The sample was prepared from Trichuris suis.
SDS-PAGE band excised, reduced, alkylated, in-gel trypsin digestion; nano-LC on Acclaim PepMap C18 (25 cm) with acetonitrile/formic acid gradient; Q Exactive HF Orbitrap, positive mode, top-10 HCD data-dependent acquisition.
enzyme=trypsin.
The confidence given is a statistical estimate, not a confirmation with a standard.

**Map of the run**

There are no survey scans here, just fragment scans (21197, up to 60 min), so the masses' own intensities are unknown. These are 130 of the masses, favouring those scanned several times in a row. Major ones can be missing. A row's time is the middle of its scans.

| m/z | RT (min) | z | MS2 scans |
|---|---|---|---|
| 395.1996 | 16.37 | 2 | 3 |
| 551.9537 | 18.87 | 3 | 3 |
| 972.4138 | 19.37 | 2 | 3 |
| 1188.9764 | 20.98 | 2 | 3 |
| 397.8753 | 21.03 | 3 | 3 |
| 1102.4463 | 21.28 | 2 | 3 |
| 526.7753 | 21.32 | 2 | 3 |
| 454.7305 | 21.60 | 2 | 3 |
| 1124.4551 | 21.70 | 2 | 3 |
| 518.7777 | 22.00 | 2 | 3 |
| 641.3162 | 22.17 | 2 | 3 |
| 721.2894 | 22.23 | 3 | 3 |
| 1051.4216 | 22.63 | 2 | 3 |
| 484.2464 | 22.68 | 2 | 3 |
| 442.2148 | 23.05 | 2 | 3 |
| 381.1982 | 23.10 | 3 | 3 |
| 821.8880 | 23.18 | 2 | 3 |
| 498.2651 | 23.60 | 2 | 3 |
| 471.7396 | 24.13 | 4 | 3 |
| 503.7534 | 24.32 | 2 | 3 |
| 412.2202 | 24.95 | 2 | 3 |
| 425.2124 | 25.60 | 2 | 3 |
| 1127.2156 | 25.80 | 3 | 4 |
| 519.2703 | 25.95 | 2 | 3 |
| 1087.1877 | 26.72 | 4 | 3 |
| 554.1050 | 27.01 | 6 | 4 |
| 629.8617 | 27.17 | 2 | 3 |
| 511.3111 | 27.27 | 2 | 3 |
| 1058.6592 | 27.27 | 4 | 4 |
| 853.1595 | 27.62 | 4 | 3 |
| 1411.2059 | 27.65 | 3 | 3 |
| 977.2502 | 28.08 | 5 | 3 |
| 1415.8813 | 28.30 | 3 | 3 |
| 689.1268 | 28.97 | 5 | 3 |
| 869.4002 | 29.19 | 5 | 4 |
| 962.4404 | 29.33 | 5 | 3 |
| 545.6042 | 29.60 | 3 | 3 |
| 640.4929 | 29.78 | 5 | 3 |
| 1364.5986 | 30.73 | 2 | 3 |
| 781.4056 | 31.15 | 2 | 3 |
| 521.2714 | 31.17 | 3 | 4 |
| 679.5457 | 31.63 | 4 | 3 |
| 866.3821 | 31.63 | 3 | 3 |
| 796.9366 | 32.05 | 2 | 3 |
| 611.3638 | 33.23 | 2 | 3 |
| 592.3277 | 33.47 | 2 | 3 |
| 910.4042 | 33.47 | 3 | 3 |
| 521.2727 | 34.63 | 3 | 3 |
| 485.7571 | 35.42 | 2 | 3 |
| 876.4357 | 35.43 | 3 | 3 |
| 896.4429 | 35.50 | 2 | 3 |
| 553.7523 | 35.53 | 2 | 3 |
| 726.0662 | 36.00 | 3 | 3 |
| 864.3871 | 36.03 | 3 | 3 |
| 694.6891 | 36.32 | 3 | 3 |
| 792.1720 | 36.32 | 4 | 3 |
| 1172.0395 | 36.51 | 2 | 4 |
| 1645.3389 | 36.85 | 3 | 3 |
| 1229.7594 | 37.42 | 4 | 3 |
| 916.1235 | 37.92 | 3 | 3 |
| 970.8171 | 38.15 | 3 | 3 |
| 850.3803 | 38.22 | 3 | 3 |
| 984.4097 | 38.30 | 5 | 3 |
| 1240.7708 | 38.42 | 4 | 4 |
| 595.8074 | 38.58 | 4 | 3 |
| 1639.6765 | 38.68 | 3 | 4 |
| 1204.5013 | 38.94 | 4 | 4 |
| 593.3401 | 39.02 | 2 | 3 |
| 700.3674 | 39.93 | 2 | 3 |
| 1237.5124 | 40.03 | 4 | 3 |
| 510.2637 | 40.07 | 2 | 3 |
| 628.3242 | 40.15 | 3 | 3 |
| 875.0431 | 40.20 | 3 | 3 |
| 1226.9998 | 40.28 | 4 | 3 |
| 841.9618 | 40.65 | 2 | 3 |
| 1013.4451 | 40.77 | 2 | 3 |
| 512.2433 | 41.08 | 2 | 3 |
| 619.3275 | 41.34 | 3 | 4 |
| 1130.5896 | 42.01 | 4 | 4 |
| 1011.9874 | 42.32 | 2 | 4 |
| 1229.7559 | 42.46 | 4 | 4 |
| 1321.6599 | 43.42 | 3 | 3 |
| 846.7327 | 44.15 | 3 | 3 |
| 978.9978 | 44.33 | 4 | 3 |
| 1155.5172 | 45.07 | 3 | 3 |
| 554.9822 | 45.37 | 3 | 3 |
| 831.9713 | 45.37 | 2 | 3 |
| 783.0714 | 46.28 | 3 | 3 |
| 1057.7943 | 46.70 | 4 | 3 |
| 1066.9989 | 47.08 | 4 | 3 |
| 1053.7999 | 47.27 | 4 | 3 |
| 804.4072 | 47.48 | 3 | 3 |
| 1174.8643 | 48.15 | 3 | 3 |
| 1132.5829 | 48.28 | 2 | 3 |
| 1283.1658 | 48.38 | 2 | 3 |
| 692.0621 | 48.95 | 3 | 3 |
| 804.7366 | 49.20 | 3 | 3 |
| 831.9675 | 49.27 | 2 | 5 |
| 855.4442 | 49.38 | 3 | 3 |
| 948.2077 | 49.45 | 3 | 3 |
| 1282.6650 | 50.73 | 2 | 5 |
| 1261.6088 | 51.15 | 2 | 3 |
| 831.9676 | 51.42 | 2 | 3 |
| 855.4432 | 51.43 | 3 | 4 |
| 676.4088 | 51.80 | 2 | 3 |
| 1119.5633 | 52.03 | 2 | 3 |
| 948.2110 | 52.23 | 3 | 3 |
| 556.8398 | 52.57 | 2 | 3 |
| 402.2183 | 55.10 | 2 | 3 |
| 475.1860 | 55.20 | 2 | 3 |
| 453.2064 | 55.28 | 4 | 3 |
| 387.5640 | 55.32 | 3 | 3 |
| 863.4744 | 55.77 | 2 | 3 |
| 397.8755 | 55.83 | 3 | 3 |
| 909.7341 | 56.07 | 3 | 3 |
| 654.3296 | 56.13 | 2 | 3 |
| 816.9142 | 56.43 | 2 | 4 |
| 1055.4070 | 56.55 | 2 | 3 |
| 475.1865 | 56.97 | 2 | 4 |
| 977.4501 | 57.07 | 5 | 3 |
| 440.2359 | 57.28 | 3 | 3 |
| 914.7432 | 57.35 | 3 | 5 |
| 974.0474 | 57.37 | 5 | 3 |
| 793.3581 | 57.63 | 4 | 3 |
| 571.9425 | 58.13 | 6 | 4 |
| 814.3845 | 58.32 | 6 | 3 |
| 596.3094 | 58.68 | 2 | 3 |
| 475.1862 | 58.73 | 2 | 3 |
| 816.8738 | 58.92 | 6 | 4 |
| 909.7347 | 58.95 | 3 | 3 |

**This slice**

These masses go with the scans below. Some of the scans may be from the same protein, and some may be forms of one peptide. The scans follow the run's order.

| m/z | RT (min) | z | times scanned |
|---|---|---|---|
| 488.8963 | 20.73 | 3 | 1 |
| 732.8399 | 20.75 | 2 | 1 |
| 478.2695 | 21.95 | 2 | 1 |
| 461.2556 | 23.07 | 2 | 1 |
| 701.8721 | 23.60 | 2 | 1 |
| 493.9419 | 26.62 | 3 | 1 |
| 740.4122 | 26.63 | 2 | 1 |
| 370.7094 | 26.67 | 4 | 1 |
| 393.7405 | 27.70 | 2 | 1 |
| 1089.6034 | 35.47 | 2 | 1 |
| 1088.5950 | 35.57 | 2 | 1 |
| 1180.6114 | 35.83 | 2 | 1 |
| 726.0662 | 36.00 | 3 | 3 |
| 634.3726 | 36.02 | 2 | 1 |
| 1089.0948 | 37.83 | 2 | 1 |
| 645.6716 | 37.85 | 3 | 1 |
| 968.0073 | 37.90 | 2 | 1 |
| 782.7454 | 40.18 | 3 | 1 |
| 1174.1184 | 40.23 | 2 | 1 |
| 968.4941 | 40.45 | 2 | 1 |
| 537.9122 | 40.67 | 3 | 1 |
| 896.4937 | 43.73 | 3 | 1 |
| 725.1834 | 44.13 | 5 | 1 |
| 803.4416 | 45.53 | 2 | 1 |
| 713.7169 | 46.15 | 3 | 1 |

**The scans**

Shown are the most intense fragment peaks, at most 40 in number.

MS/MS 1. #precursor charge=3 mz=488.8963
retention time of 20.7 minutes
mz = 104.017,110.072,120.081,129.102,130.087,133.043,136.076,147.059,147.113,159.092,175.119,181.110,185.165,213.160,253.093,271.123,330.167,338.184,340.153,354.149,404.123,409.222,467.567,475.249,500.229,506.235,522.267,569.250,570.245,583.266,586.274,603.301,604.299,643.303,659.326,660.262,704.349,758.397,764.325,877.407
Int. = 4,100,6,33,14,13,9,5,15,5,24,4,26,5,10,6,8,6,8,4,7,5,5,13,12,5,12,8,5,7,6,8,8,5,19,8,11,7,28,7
Suggested sequence: HDVM(+15.99)AHVHAFER
Confidence: 0.99
From: Adenylosuccinate lyase (M513_06804, A0A085NB57)
Peak labels:
immonium H 110.072
immonium F 120.081
y1 175.119
b2 253.093
y5(2+) 330.167
b6(2+) 354.149
parent-CH4SO(3+) 467.567
b5-CH4SO 506.235
y4 522.267
y5 659.326
y6 758.397

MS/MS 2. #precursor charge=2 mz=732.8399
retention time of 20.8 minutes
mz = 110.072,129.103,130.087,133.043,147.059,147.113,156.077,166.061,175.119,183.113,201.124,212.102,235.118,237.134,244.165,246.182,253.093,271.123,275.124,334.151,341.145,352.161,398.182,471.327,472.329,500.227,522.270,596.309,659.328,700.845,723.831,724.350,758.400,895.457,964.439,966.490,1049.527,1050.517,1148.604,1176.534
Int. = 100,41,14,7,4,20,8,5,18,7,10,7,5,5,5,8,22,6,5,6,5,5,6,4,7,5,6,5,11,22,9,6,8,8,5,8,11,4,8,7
Same neutral mass as scan 1, at another charge and at about the same time. The peaks in common include scan 1's b2, y1, y4, y5 and y6.
Suggested sequence: HDVM(+15.99)AHVHAFER
Confidence: 0.90
From: Adenylosuccinate lyase (M513_06804, A0A085NB57)
Peak labels:
immonium H 110.072
y1 175.119
int. HV 237.134
b2 253.093
b3-H2O 334.151
b3 352.161
y4 522.270
y5 659.328
parent-CH4SO(2+) 700.845
parent-H2O(2+) 723.831
y6 758.400
y7 895.457
y8 966.490
y9-CH4SO 1049.527
y10-CH4SO 1148.604

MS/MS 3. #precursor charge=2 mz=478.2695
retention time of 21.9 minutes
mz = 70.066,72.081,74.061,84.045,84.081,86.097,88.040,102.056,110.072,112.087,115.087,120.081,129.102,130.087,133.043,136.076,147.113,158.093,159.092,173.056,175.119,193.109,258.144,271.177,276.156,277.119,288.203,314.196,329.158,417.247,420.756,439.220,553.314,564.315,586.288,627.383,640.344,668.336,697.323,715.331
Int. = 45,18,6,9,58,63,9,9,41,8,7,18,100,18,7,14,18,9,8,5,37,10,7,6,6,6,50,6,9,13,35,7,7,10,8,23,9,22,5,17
Suggested sequence: DGRPIEIR
Confidence: 0.99
From: Peptidase A1 domain-containing protein (M514_01767, A0A085NT50)
Peak labels:
immonium P 70.066
immonium E-H2O 84.045
immonium L/I 86.097
a1 88.040
immonium E 102.056
immonium R-NH3 112.087
y1-NH3 158.093
b2 173.056
y1 175.119
y2-NH3 271.177
y2 288.203
y5(2+) 314.196
b3 329.158
y3 417.247
y7(2+) 420.756
y5 627.383
a6 640.344
b6 668.336

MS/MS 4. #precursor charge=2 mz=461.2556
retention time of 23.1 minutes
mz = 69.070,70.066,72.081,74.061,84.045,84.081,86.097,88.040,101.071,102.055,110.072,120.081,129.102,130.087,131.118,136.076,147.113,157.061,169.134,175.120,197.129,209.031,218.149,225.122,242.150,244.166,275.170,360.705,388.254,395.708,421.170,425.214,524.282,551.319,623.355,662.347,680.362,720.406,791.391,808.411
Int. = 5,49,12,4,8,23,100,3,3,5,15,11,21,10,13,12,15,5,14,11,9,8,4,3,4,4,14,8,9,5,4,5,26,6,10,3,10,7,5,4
Suggested sequence: IQEYIGAK
Confidence: 0.99
From: Peptidase A1 domain-containing protein (M514_01767, A0A085NT50)
Peak labels:
immonium E-H2O 84.045
immonium K-NH3 84.081
immonium L/I 86.097
immonium Q 101.071
immonium E 102.055
y1-H2O 129.102
y1-NH3 130.087
immonium Y 136.076
y1 147.113
y2 218.149
b2-NH3 225.122
b2 242.150
y3 275.170
y4 388.254
y7-H2O(2+) 395.708
int. QEY 421.170
y5 551.319
y6-H2O 662.347
y6 680.362
y7-NH3 791.391
y7 808.411

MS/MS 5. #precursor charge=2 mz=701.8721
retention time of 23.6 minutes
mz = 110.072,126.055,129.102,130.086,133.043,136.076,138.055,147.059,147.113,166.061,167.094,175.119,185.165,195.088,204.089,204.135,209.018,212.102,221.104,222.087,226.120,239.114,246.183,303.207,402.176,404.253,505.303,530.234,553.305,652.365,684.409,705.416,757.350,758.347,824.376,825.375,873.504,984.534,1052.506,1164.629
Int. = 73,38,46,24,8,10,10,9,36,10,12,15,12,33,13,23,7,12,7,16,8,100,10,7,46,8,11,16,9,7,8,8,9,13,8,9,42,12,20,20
Suggested sequence: THYQPASLTTVGK
Confidence: 0.99
From: Adenylosuccinate lyase (M513_06804, A0A085NB57)
Peak labels:
immonium H 110.072
y1-H2O 129.102
y1-NH3 130.086
immonium Y 136.076
y1 147.113
y2 204.135
b2-H2O 221.104
int. QP 226.120
b2 239.114
y3 303.207
b3 402.176
y4 404.253
y5 505.303
b4 530.234
y7 705.416
y9 873.504
y10-NH3 984.534
y11 1164.629

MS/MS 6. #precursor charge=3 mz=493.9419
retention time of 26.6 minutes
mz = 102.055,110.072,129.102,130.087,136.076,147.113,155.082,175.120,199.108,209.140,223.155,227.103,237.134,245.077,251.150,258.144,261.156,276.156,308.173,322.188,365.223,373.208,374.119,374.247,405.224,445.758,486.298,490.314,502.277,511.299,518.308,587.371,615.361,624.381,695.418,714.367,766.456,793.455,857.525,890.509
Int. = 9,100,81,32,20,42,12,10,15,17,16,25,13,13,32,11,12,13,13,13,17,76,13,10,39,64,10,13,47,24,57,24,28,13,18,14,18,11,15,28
Suggested sequence: KLDEEVAALHLNK
Confidence: 0.99
From: Adenosylhomocysteinase (M513_01073, A0A085MXD7)
Peak labels:
immonium E 102.055
immonium H 110.072
y1-H2O 129.102
y1-NH3 130.087
y1 147.113
y2 261.156
int. ALH 322.188
int. DEE 374.119
y4 511.299
y5 624.381
y6 695.418
b6 714.367
y7 766.456

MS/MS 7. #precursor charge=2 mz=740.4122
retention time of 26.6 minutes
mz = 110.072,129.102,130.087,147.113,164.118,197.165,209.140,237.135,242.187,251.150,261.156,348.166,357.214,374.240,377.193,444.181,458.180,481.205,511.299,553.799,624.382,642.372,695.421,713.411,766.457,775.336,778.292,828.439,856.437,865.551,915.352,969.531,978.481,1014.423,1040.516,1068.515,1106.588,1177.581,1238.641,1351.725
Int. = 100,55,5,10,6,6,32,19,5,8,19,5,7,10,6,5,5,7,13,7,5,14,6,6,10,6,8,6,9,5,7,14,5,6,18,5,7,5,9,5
The same neutral mass as scan 6, in a different charge state and at about the same time. Recurring here: that scan's y1, y2, y4, y5, y6 and y7.
Suggested sequence: KLDEEVAALHLNK
Confidence: 0.99
From: Adenosylhomocysteinase (M513_01073, A0A085MXD7)
Peak labels:
immonium H 110.072
y1-H2O 129.102
y1-NH3 130.087
y1 147.113
b2 242.187
int. LH 251.150
y2 261.156
b3 357.214
y3 374.240
y4 511.299
b10(2+) 553.799
y5 624.382
y6 695.421
y7 766.457
b8 856.437
b9 969.531
b10 1106.588
y11 1238.641
y12 1351.725

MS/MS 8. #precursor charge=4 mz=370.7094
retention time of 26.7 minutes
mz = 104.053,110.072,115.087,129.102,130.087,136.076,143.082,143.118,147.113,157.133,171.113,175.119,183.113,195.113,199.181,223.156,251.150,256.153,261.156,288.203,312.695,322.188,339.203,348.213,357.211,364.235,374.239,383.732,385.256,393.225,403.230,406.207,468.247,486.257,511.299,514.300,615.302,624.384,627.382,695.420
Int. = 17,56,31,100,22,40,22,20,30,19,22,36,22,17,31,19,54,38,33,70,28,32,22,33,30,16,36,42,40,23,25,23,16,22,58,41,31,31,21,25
The same neutral mass as scan 7, in a different charge state and at about the same time. Shared peaks include that scan's b3, y1, y2, y3, y4, y5 and y6.
Suggested sequence: KLDEEVAALHLNK
Confidence: 0.99
From: Adenosylhomocysteinase (M513_01073, A0A085MXD7)
Peak labels:
immonium H 110.072
int. AA-CO 115.087
y1-H2O 129.102
y1-NH3 130.087
int. AA 143.082
int. VA-CO 143.118
y1 147.113
int. VA 171.113
int. LH-CO 223.156
int. LH 251.150
y4(2+) 256.153
y2 261.156
y5(2+) 312.695
int. ALH 322.188
b3-H2O 339.203
y6(2+) 348.213
b3 357.211
int. LHL 364.235
y3 374.239
y7(2+) 383.732
int. AALH 393.225
b4-H2O 468.247
b4 486.257
y4 511.299
b5 615.302
y5 624.384
y6 695.420

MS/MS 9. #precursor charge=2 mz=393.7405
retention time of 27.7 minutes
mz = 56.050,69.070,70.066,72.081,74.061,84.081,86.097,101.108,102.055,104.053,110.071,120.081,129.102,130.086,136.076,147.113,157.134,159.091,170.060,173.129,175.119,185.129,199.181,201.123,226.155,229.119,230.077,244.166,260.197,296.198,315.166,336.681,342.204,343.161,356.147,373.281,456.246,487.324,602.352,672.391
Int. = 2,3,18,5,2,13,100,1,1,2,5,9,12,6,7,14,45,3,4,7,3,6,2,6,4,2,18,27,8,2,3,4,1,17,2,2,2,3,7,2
Suggested sequence: AIDNLLK
Confidence: 0.85
From: Adenylosuccinate lyase (M513_06804, A0A085NB57)
Peak labels:
immonium K-NH3 84.081
immonium L/I 86.097
immonium K 101.108
y1-H2O 129.102
y1-NH3 130.086
y1 147.113
a2 157.134
b2 185.129
int. ID-CO 201.123
int. ID 229.119
int. DN 230.077
y4(2+) 244.166
y2 260.197
int. IDN 343.161
y3 373.281
int. IDNL 456.246
y4 487.324
y5 602.352

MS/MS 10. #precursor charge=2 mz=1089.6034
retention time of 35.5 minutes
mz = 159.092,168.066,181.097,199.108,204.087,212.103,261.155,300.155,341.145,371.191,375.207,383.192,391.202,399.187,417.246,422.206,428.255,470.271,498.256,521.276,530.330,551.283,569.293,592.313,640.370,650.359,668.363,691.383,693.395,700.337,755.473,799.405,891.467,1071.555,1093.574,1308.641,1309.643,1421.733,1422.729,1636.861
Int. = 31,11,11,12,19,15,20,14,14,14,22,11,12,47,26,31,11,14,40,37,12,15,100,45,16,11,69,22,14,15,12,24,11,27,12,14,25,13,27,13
Suggested sequence: LKGELTILTDAQAEYLGVNK isolated at M+2
Confidence: 0.90
From: Adenosylhomocysteinase (M513_01073, A0A085MXD7)
Peak labels:
y2 261.155
y4 417.246
b4 428.255
y5 530.330
y6 693.395
b7 755.473
y12 1308.641
y12 iso1 1309.643
y13 1421.733
y13 iso1 1422.729

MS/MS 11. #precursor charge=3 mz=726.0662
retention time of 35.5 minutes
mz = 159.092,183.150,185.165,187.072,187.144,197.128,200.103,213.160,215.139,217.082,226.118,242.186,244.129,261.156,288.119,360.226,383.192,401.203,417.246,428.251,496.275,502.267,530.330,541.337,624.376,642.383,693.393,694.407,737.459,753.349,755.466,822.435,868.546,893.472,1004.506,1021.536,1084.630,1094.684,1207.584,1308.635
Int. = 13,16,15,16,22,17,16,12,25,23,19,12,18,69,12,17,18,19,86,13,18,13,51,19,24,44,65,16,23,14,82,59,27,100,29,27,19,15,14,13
Suggested sequence: LKGELTILTDAQAEYLGVNK
Confidence: 0.99
From: Adenosylhomocysteinase (M513_01073, A0A085MXD7)
Peak labels:
int. GE 187.072
int. LT-CO 187.144
int. LT-H2O 197.128
int. AQ 200.103
int. LT 215.139
int. TD 217.082
b2 242.186
y2-NH3 244.129
y2 261.156
int. TDA 288.119
y3 360.226
int. GELT 401.203
y4 417.246
b4 428.251
y9-H2O(2+) 502.267
y5 530.330
b5 541.337
b6-H2O 624.376
b6 642.383
y6 693.393
b7-H2O 737.459
b7 755.466
y7 822.435
b8 868.546
y8 893.472
y9-NH3 1004.506
y9 1021.536
b10 1084.630
y11 1207.584
y12 1308.635

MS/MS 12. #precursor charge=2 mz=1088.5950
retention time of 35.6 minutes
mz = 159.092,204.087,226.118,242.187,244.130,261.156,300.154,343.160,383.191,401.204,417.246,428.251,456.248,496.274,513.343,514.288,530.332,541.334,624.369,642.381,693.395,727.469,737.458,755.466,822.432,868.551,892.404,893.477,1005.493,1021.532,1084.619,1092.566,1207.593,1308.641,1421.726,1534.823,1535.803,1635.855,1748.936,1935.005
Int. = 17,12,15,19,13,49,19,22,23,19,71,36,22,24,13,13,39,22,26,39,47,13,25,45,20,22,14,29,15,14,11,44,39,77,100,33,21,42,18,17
The same neutral mass as scan 11, in a different charge state and at about the same time. The peaks in common include scan 11's y4, y5, y6, y7, y8, y9, y11 and y12.
Suggested sequence: LKGELTILTDAQAEYLGVNK
Confidence: 0.99
From: Adenosylhomocysteinase (M513_01073, A0A085MXD7)
Peak labels:
b2 242.187
y2-NH3 244.130
y2 261.156
int. GEL 300.154
int. GELT 401.204
y4 417.246
b4 428.251
a5 513.343
y5 530.332
b5 541.334
b6-H2O 624.369
b6 642.381
y6 693.395
a7 727.469
b7-H2O 737.458
b7 755.466
y7 822.432
b8 868.551
y8 893.477
y9 1021.532
b10 1084.619
y10 1092.566
y11 1207.593
y12 1308.641
y13 1421.726
y14 1534.823
y15 1635.855
y16 1748.936
y18 1935.005

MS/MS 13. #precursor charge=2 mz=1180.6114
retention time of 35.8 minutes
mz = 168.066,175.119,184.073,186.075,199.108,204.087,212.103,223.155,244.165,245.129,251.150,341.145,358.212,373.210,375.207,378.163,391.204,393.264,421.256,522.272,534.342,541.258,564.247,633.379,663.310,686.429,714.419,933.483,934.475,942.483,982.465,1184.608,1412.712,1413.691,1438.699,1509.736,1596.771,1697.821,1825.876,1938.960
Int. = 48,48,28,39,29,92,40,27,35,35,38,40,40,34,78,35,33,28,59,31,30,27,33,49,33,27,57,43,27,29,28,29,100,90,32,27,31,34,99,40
Suggested sequence: GIIHLGATSAYVQDNADLLTMR isolated at M+1
Confidence: 0.90
From: Adenylosuccinate lyase (M513_06804, A0A085NB57)
Peak labels:
y1 175.119
a4 393.264
b4 421.256
b5 534.342
y5 633.379
y8 933.483
y12 1438.699
y13 1509.736
y14 1596.771
y15 1697.821
y17 1825.876
y18 1938.960

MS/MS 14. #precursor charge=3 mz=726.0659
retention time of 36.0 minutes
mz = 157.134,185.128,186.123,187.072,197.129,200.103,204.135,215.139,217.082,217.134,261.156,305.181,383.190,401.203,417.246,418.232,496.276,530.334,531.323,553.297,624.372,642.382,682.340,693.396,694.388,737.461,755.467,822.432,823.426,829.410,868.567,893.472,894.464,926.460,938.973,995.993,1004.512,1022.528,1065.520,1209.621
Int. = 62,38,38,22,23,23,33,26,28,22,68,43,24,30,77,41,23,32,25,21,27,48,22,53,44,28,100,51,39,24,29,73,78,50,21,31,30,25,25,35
Same neutral mass as scan 12, at another charge and at about the same time. Recurring here: that scan's b6, b7, y2, y4, y5, y6, y7 and y8.
Suggested sequence: LKGELTILTDAQAEYLGVNK
Confidence: 0.90
From: Adenosylhomocysteinase (M513_01073, A0A085MXD7)
Peak labels:
int. KG 186.123
int. GE 187.072
int. LT-H2O 197.129
int. AQ 200.103
int. LT 215.139
int. TD 217.082
y2 261.156
int. GELT 401.203
y4 417.246
y5 530.334
b6-H2O 624.372
b6 642.382
y6 693.396
b7-H2O 737.461
b7 755.467
y7 822.432
y8 893.472
y9-NH3 1004.512
Likely interfering peptide: LANSFSRPEVFPFETFTGK (3+, m/z 725.37): b2 185.128, y2 204.135, y3 305.181, y5 553.297, y6 682.340, y7 829.410, y8 926.460

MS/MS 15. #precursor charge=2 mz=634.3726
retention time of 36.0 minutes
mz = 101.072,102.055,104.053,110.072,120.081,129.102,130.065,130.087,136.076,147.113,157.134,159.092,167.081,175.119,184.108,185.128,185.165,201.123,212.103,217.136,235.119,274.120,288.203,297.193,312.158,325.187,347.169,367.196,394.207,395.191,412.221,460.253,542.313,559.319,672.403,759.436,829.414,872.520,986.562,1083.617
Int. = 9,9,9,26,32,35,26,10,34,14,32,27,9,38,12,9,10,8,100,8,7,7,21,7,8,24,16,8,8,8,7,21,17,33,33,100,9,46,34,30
Suggested sequence: ALPNISLVIGDR
Confidence: 0.99
From: Peptidase A1 domain-containing protein (M514_01767, A0A085NT50)
Peak labels:
a2 157.134
y1 175.119
int. PN-CO 184.108
b2 185.128
int. IS 201.123
int. PN 212.103
int. LPN 325.187
y3 347.169
int. PNIS 412.221
y4 460.253
y10(2+) 542.313
y5 559.319
y6 672.403
y7 759.436
y8 872.520
y9 986.562
y10 1083.617

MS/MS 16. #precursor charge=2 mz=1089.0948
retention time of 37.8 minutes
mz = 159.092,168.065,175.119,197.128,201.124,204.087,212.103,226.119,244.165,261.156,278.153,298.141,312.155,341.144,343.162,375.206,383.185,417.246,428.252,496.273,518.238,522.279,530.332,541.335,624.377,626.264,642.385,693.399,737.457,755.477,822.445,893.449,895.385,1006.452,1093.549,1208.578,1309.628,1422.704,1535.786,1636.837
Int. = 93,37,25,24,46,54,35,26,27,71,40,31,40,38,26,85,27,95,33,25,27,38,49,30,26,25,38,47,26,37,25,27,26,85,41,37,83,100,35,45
Relative to scan 11, the neutral mass is about 1.00 Da heavier. The peaks in common include scan 11's b5, b6, b7, y2, y4, y5, y6 and y7. Moved by the same mass: scan 11's y11 to 1208.578, y12 to 1309.628.
Suggested sequence: LKGELTILTDAQ(+0.98)AEYLGVNK
Confidence: 0.95
From: Adenosylhomocysteinase (M513_01073, A0A085MXD7)
Peak labels:
y2 261.156
y4 417.246
b4 428.252
y5 530.332
b5 541.335
b6-H2O 624.377
b6 642.385
y6 693.399
b7-H2O 737.457
b7 755.477
y7 822.445
y10 1093.549
y11 1208.578
y12 1309.628
y13 1422.704
y14 1535.786
y15 1636.837

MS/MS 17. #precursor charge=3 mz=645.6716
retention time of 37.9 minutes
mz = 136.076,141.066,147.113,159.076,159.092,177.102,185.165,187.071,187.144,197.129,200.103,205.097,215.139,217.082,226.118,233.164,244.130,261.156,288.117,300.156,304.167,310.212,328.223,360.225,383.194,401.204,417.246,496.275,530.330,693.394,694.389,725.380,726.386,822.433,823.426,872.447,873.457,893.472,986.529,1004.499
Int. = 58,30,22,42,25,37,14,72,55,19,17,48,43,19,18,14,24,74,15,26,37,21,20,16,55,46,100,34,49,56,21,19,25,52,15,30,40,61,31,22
Against scan 12, this peptide measures about 241.18 Da lighter. Recurring here: scan 12's y2, y4, y5, y6, y7 and y8. Shifted by that mass: scan 12's b4 to 187.071 (b2 here), b5 to 300.156 (b3 here), b6 to 401.204 (b4 here).
Suggested sequence: GELTILTDAQAEYLGVNK
Confidence: 0.99
From: Adenosylhomocysteinase (M513_01073, A0A085MXD7)
Peak labels:
immonium Y 136.076
y1 147.113
a2 159.076
b2 187.071
int. LT-CO 187.144
int. LT-H2O 197.129
int. AQ 200.103
int. LT 215.139
int. TD 217.082
y2-NH3 244.130
y2 261.156
int. TDA 288.117
b3 300.156
int. LTI-H2O 310.212
int. LTI 328.223
y3 360.225
b4-H2O 383.194
b4 401.204
y4 417.246
b5-H2O 496.275
y5 530.330
y6 693.394
y7 822.433
y8 893.472
y9-NH3 1004.499

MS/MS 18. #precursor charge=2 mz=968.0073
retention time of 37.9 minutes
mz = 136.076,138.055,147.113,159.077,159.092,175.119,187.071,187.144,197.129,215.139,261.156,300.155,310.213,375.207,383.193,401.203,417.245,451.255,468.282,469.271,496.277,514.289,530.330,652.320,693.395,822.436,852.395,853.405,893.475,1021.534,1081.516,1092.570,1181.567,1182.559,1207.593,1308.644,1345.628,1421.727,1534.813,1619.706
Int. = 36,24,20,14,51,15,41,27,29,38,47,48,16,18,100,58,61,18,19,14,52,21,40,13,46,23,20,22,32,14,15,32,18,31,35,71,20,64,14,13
Same neutral mass as scan 17, in a different charge state and at about the same time. Shared peaks include scan 17's b4, y1, y2, y4, y5, y6, y7 and y8.
Suggested sequence: GELTILTDAQAEYLGVNK
Confidence: 0.99
From: Adenosylhomocysteinase (M513_01073, A0A085MXD7)
Peak labels:
immonium Y 136.076
y1 147.113
a2 159.077
b2 187.071
int. LT-CO 187.144
int. LT-H2O 197.129
int. LT 215.139
y2 261.156
b3 300.155
b4-H2O 383.193
b4 401.203
y4 417.245
b5-H2O 496.277
b5 514.289
y5 530.330
y6 693.395
y7 822.436
y8 893.475
y9 1021.534
y10 1092.570
y11 1207.593
y12 1308.644
y13 1421.727
y14 1534.813

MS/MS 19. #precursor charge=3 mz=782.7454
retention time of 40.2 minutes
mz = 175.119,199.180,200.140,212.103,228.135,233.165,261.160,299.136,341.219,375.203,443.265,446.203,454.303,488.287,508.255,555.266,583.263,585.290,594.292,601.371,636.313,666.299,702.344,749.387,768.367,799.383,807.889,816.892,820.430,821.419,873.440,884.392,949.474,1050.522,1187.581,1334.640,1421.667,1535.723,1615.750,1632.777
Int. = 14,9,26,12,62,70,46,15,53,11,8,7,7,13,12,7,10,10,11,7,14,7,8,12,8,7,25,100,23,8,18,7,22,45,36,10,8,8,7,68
Suggested sequence: FLINLIPNSFHTEAIQGFER
Confidence: 0.99
From: Adenylosuccinate lyase (M513_06804, A0A085NB57)
Peak labels:
y1 175.119
int. IN-CO 200.140
int. PN 212.103
int. IN 228.135
a2 233.165
b2 261.160
int. PNS 299.136
int. LIN 341.219
y6(2+) 375.203
int. PNSF 446.203
int. LINL 454.303
b4 488.287
y4 508.255
int. PNSFH 583.263
y10-H2O(2+) 585.290
y10(2+) 594.292
b5 601.371
y5 636.313
y12-H2O(2+) 702.344
y6 749.387
y13(2+) 768.367
y14-H2O(2+) 807.889
y14(2+) 816.892
y7 820.430
y15(2+) 873.440
y8 949.474
y9 1050.522
y10 1187.581
y11 1334.640
y13 1535.723
y14-NH3 1615.750
y14 1632.777

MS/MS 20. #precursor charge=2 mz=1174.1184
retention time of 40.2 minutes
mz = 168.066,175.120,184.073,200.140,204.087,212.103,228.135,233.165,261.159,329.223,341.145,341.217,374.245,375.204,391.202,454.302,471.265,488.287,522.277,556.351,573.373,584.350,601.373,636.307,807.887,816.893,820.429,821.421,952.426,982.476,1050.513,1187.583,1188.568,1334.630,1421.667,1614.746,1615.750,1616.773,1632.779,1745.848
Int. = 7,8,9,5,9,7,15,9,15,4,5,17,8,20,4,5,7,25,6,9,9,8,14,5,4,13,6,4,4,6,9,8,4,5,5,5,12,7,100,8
Suggested sequence: FLINLIPNSFHTEAIQGFER isolated at M+1
Confidence: 0.99
From: Adenylosuccinate lyase (M513_06804, A0A085NB57)
Peak labels:
y1 175.120
int. IN-CO 200.140
int. PN 212.103
int. IN 228.135
a2 233.165
b2 261.159
int. LIN 341.217
b3 374.245
int. LINL 454.302
b4-NH3 471.265
b4 488.287
a5 573.373
b5-NH3 584.350
b5 601.373
y5 636.307
y14-H2O(2+) 807.887
y14(2+) 816.893
y7 820.429
y9 1050.513
y10 1187.583
y11 1334.630
y12 1421.667
y14-H2O 1614.746
y14-NH3 1615.750
y14 1632.779
y15 1745.848

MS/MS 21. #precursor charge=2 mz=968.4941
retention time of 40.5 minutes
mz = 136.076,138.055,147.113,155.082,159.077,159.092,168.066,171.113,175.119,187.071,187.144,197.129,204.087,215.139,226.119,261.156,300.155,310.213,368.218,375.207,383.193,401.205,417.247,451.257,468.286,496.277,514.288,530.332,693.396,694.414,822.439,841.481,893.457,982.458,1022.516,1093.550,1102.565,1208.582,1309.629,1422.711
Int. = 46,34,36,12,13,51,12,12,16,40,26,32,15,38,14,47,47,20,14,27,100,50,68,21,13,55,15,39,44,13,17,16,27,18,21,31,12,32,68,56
Compared with scan 18, this peptide measures about 0.97 Da heavier. Recurring here: scan 18's b4, b5, y1, y2, y4, y5, y6 and y7. Moved by the same mass: scan 18's y9 to 1022.516, y10 to 1093.550, y11 to 1208.582, y12 to 1309.629, y13 to 1422.711.
Suggested sequence: GELTILTDAQ(+0.98)AEYLGVNK
Confidence: 0.98
From: Adenosylhomocysteinase (M513_01073, A0A085MXD7)
Peak labels:
immonium Y 136.076
y1 147.113
a2 159.077
int. LG 171.113
b2 187.071
int. LT-CO 187.144
int. LT-H2O 197.129
int. LT 215.139
y2 261.156
b3 300.155
b4-H2O 383.193
b4 401.205
y4 417.247
b5-H2O 496.277
b5 514.288
y5 530.332
y6 693.396
y7 822.439
y9 1022.516
y10 1093.550
y11 1208.582
y12 1309.629
y13 1422.711

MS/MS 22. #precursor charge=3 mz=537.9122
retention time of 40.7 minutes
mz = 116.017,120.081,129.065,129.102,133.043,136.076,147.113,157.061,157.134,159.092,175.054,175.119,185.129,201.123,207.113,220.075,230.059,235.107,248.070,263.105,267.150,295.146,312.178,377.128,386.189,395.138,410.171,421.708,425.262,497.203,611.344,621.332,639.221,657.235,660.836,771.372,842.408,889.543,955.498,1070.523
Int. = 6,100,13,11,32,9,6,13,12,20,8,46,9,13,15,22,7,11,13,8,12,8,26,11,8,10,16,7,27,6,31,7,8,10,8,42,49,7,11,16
Suggested sequence: C(+57.02)SFFDIAC(+57.02)WLHR
Confidence: 0.99
From: Peptidase A1 domain-containing protein (M514_01767, A0A085NT50)
Peak labels:
immonium F 120.081
a1 133.043
int. IA-CO 157.134
immonium W 159.092
y1 175.119
int. IA 185.129
int. SF-CO 207.113
a2 220.075
b2-H2O 230.059
int. SF 235.107
b2 248.070
int. FD 263.105
int. FF-CO 267.150
int. FF 295.146
y2 312.178
b3-H2O 377.128
y5(2+) 386.189
b3 395.138
int. FFD 410.171
y6(2+) 421.708
y3 425.262
int. SFFD 497.203
y4 611.344
b5-H2O 639.221
b5 657.235
y5 771.372
y6 842.408
y7 955.498
y8 1070.523

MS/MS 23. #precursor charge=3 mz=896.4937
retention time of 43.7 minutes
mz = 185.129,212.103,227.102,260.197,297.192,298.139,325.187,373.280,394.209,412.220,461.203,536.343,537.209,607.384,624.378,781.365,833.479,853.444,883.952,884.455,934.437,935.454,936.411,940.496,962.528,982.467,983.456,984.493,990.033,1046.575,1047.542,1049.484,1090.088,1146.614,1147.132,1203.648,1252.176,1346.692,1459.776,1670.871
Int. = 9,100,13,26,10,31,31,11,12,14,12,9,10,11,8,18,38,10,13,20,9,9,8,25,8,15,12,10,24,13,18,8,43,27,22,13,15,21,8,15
Suggested sequence: ALPNISLVIGDRDFTLEPEAYILK
Confidence: 0.99
From: Peptidase A1 domain-containing protein (M514_01767, A0A085NT50)
Peak labels:
b2 185.129
y2 260.197
int. PEA 298.139
int. LPN 325.187
y3 373.280
int. PNIS 412.220
int. PEAY 461.203
y4 536.343
y5 607.384
y7 833.479
y15(2+) 883.952
y15(2+) iso1 884.455
y16(2+) 940.496
y8 962.528
y17(2+) 990.033
y18(2+) 1046.575
y19(2+) 1090.088
y20(2+) 1146.614
y21(2+) 1203.648
y22(2+) 1252.176

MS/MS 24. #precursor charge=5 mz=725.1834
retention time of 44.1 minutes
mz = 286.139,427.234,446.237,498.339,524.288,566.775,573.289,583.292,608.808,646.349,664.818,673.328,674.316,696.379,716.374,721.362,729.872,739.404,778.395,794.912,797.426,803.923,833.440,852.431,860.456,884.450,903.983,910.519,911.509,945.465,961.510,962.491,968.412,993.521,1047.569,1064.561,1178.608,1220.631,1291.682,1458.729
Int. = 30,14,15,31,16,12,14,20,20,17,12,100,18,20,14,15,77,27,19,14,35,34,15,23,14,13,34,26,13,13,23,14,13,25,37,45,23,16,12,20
Suggested sequence: VNHSSIAAHVEAELPFLSLESVLMHLTLHGVDR
Confidence: 0.99
From: Adenylosuccinate lyase (M513_06804, A0A085NB57)
Peak labels:
y4 446.237
y9(2+) 524.288
b11(2+) 573.289
y5 583.292
b12(2+) 608.808
y11(2+) 646.349
b13-NH3(2+) 664.818
b13(2+) 673.328
y6 696.379
b14-NH3(2+) 721.362
b14(2+) 729.872
y13(2+) 739.404
b15(2+) 778.395
y14-H2O(2+) 794.912
y7 797.426
y14(2+) 803.923
y15(2+) 860.456
y16(2+) 903.983
y8 910.519
y9 1047.569
y10 1178.608
y11 1291.682
b14 1458.729

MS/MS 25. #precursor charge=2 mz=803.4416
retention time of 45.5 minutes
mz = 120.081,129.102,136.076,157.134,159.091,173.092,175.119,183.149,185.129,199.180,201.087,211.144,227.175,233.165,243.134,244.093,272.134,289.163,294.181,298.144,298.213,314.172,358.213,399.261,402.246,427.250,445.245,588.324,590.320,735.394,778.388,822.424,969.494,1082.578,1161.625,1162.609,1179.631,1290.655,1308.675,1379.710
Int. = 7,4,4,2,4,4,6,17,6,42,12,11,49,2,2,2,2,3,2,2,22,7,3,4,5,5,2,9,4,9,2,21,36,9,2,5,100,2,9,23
Suggested sequence: LLAEPIFSFWLNR
Confidence: 0.99
From: Peptidase A1 domain-containing protein (M514_01767, A0A085NT50)
Peak labels:
immonium F 120.081
int. LA-CO 157.134
immonium W 159.091
int. AE-CO 173.092
y1 175.119
int. PI-CO 183.149
int. LA 185.129
a2 199.180
int. AE 201.087
int. PI 211.144
b2 227.175
y2-NH3 272.134
y2 289.163
b3 298.213
int. LAE 314.172
int. PIF 358.213
a4 399.261
y3 402.246
b4 427.250
int. PIFS 445.245
y4 588.324
y9(2+) 590.320
y5 735.394
int. PIFSFW 778.388
y6 822.424
y7 969.494
y8 1082.578
y9-H2O 1161.625
y9-NH3 1162.609
y9 1179.631
y10-H2O 1290.655
y10 1308.675
y11 1379.710

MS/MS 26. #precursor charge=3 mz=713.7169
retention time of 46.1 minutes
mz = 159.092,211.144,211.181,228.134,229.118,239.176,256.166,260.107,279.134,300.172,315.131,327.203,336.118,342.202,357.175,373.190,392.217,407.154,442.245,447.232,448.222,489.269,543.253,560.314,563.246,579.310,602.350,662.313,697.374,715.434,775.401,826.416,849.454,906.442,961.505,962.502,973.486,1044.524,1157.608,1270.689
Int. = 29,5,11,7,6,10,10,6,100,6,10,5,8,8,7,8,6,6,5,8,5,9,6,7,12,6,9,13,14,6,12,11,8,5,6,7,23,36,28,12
Suggested sequence: AALWAQDLLLAFEHLSNAR
Confidence: 0.99
From: Adenylosuccinate lyase (M513_06804, A0A085NB57)
Peak labels:
immonium W 159.092
b3 256.166
int. AQD 315.131
int. DLL 342.202
int. QDL 357.175
b4 442.245
y4 447.232
y5 560.314
y10(2+) 579.310
y6 697.374
y7 826.416
y15(2+) 849.454
y8 973.486
y9 1044.524
y10 1157.608
y11 1270.689

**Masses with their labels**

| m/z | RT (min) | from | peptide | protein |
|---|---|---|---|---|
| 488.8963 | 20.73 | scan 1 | HDVM(+15.99)AHVHAFER | Adenylosuccinate lyase (A0A085NB57) |
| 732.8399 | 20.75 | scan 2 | HDVM(+15.99)AHVHAFER | Adenylosuccinate lyase (A0A085NB57) |
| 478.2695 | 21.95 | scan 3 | DGRPIEIR | Peptidase A1 domain-containing protein (A0A085NT50) |
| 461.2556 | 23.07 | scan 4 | IQEYIGAK | Peptidase A1 domain-containing protein (A0A085NT50) |
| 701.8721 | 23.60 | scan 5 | THYQPASLTTVGK | Adenylosuccinate lyase (A0A085NB57) |
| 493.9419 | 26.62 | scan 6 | KLDEEVAALHLNK | Adenosylhomocysteinase (A0A085MXD7) |
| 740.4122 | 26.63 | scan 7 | KLDEEVAALHLNK | Adenosylhomocysteinase (A0A085MXD7) |
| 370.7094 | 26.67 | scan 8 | KLDEEVAALHLNK | Adenosylhomocysteinase (A0A085MXD7) |
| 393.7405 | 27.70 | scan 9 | AIDNLLK | Adenylosuccinate lyase (A0A085NB57) |
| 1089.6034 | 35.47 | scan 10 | LKGELTILTDAQAEYLGVNK isolated at M+2 | Adenosylhomocysteinase (A0A085MXD7) |
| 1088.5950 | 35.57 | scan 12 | LKGELTILTDAQAEYLGVNK | Adenosylhomocysteinase (A0A085MXD7) |
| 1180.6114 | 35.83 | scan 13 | GIIHLGATSAYVQDNADLLTMR isolated at M+1 | Adenylosuccinate lyase (A0A085NB57) |
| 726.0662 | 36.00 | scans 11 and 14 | LKGELTILTDAQAEYLGVNK | Adenosylhomocysteinase (A0A085MXD7) |
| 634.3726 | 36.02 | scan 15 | ALPNISLVIGDR | Peptidase A1 domain-containing protein (A0A085NT50) |
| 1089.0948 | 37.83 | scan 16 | LKGELTILTDAQ(+0.98)AEYLGVNK | Adenosylhomocysteinase (A0A085MXD7) |
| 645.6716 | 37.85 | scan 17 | GELTILTDAQAEYLGVNK | Adenosylhomocysteinase (A0A085MXD7) |
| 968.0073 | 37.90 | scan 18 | GELTILTDAQAEYLGVNK | Adenosylhomocysteinase (A0A085MXD7) |
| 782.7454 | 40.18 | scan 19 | FLINLIPNSFHTEAIQGFER | Adenylosuccinate lyase (A0A085NB57) |
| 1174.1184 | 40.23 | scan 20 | FLINLIPNSFHTEAIQGFER isolated at M+1 | Adenylosuccinate lyase (A0A085NB57) |
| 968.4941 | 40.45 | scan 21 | GELTILTDAQ(+0.98)AEYLGVNK | Adenosylhomocysteinase (A0A085MXD7) |
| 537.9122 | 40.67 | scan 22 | C(+57.02)SFFDIAC(+57.02)WLHR | Peptidase A1 domain-containing protein (A0A085NT50) |
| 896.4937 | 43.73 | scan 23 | ALPNISLVIGDRDFTLEPEAYILK | Peptidase A1 domain-containing protein (A0A085NT50) |
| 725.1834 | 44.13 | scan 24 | VNHSSIAAHVEAELPFLSLESVLMHLTLHGVDR | Adenylosuccinate lyase (A0A085NB57) |
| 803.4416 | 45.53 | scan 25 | LLAEPIFSFWLNR | Peptidase A1 domain-containing protein (A0A085NT50) |
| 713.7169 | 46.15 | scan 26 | AALWAQDLLLAFEHLSNAR | Adenylosuccinate lyase (A0A085NB57) |

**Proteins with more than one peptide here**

- Scans 1, 2, 5, 9, 13, 19, 20, 24 and 26: 7 peptides of Adenylosuccinate lyase (M513_06804, A0A085NB57). These scans cover residues 107-118, 125-146, 148-154, 179-191, 193-211, 336-355 and 390-422 of its 510 residues.
- Scans 3, 4, 15, 22, 23 and 25: 6 peptides of Peptidase A1 domain-containing protein (M514_01767, A0A085NT50). These scans cover residues 113-124, 137-144, 215-227, 303-310 and 326-349 of its 402 residues.
- Scans 6, 7, 8, 10, 11, 12, 14, 16, 17, 18 and 21: 3 peptides of Adenosylhomocysteinase (M513_01073, A0A085MXD7). These scans cover residues 436-468 of its 479 residues.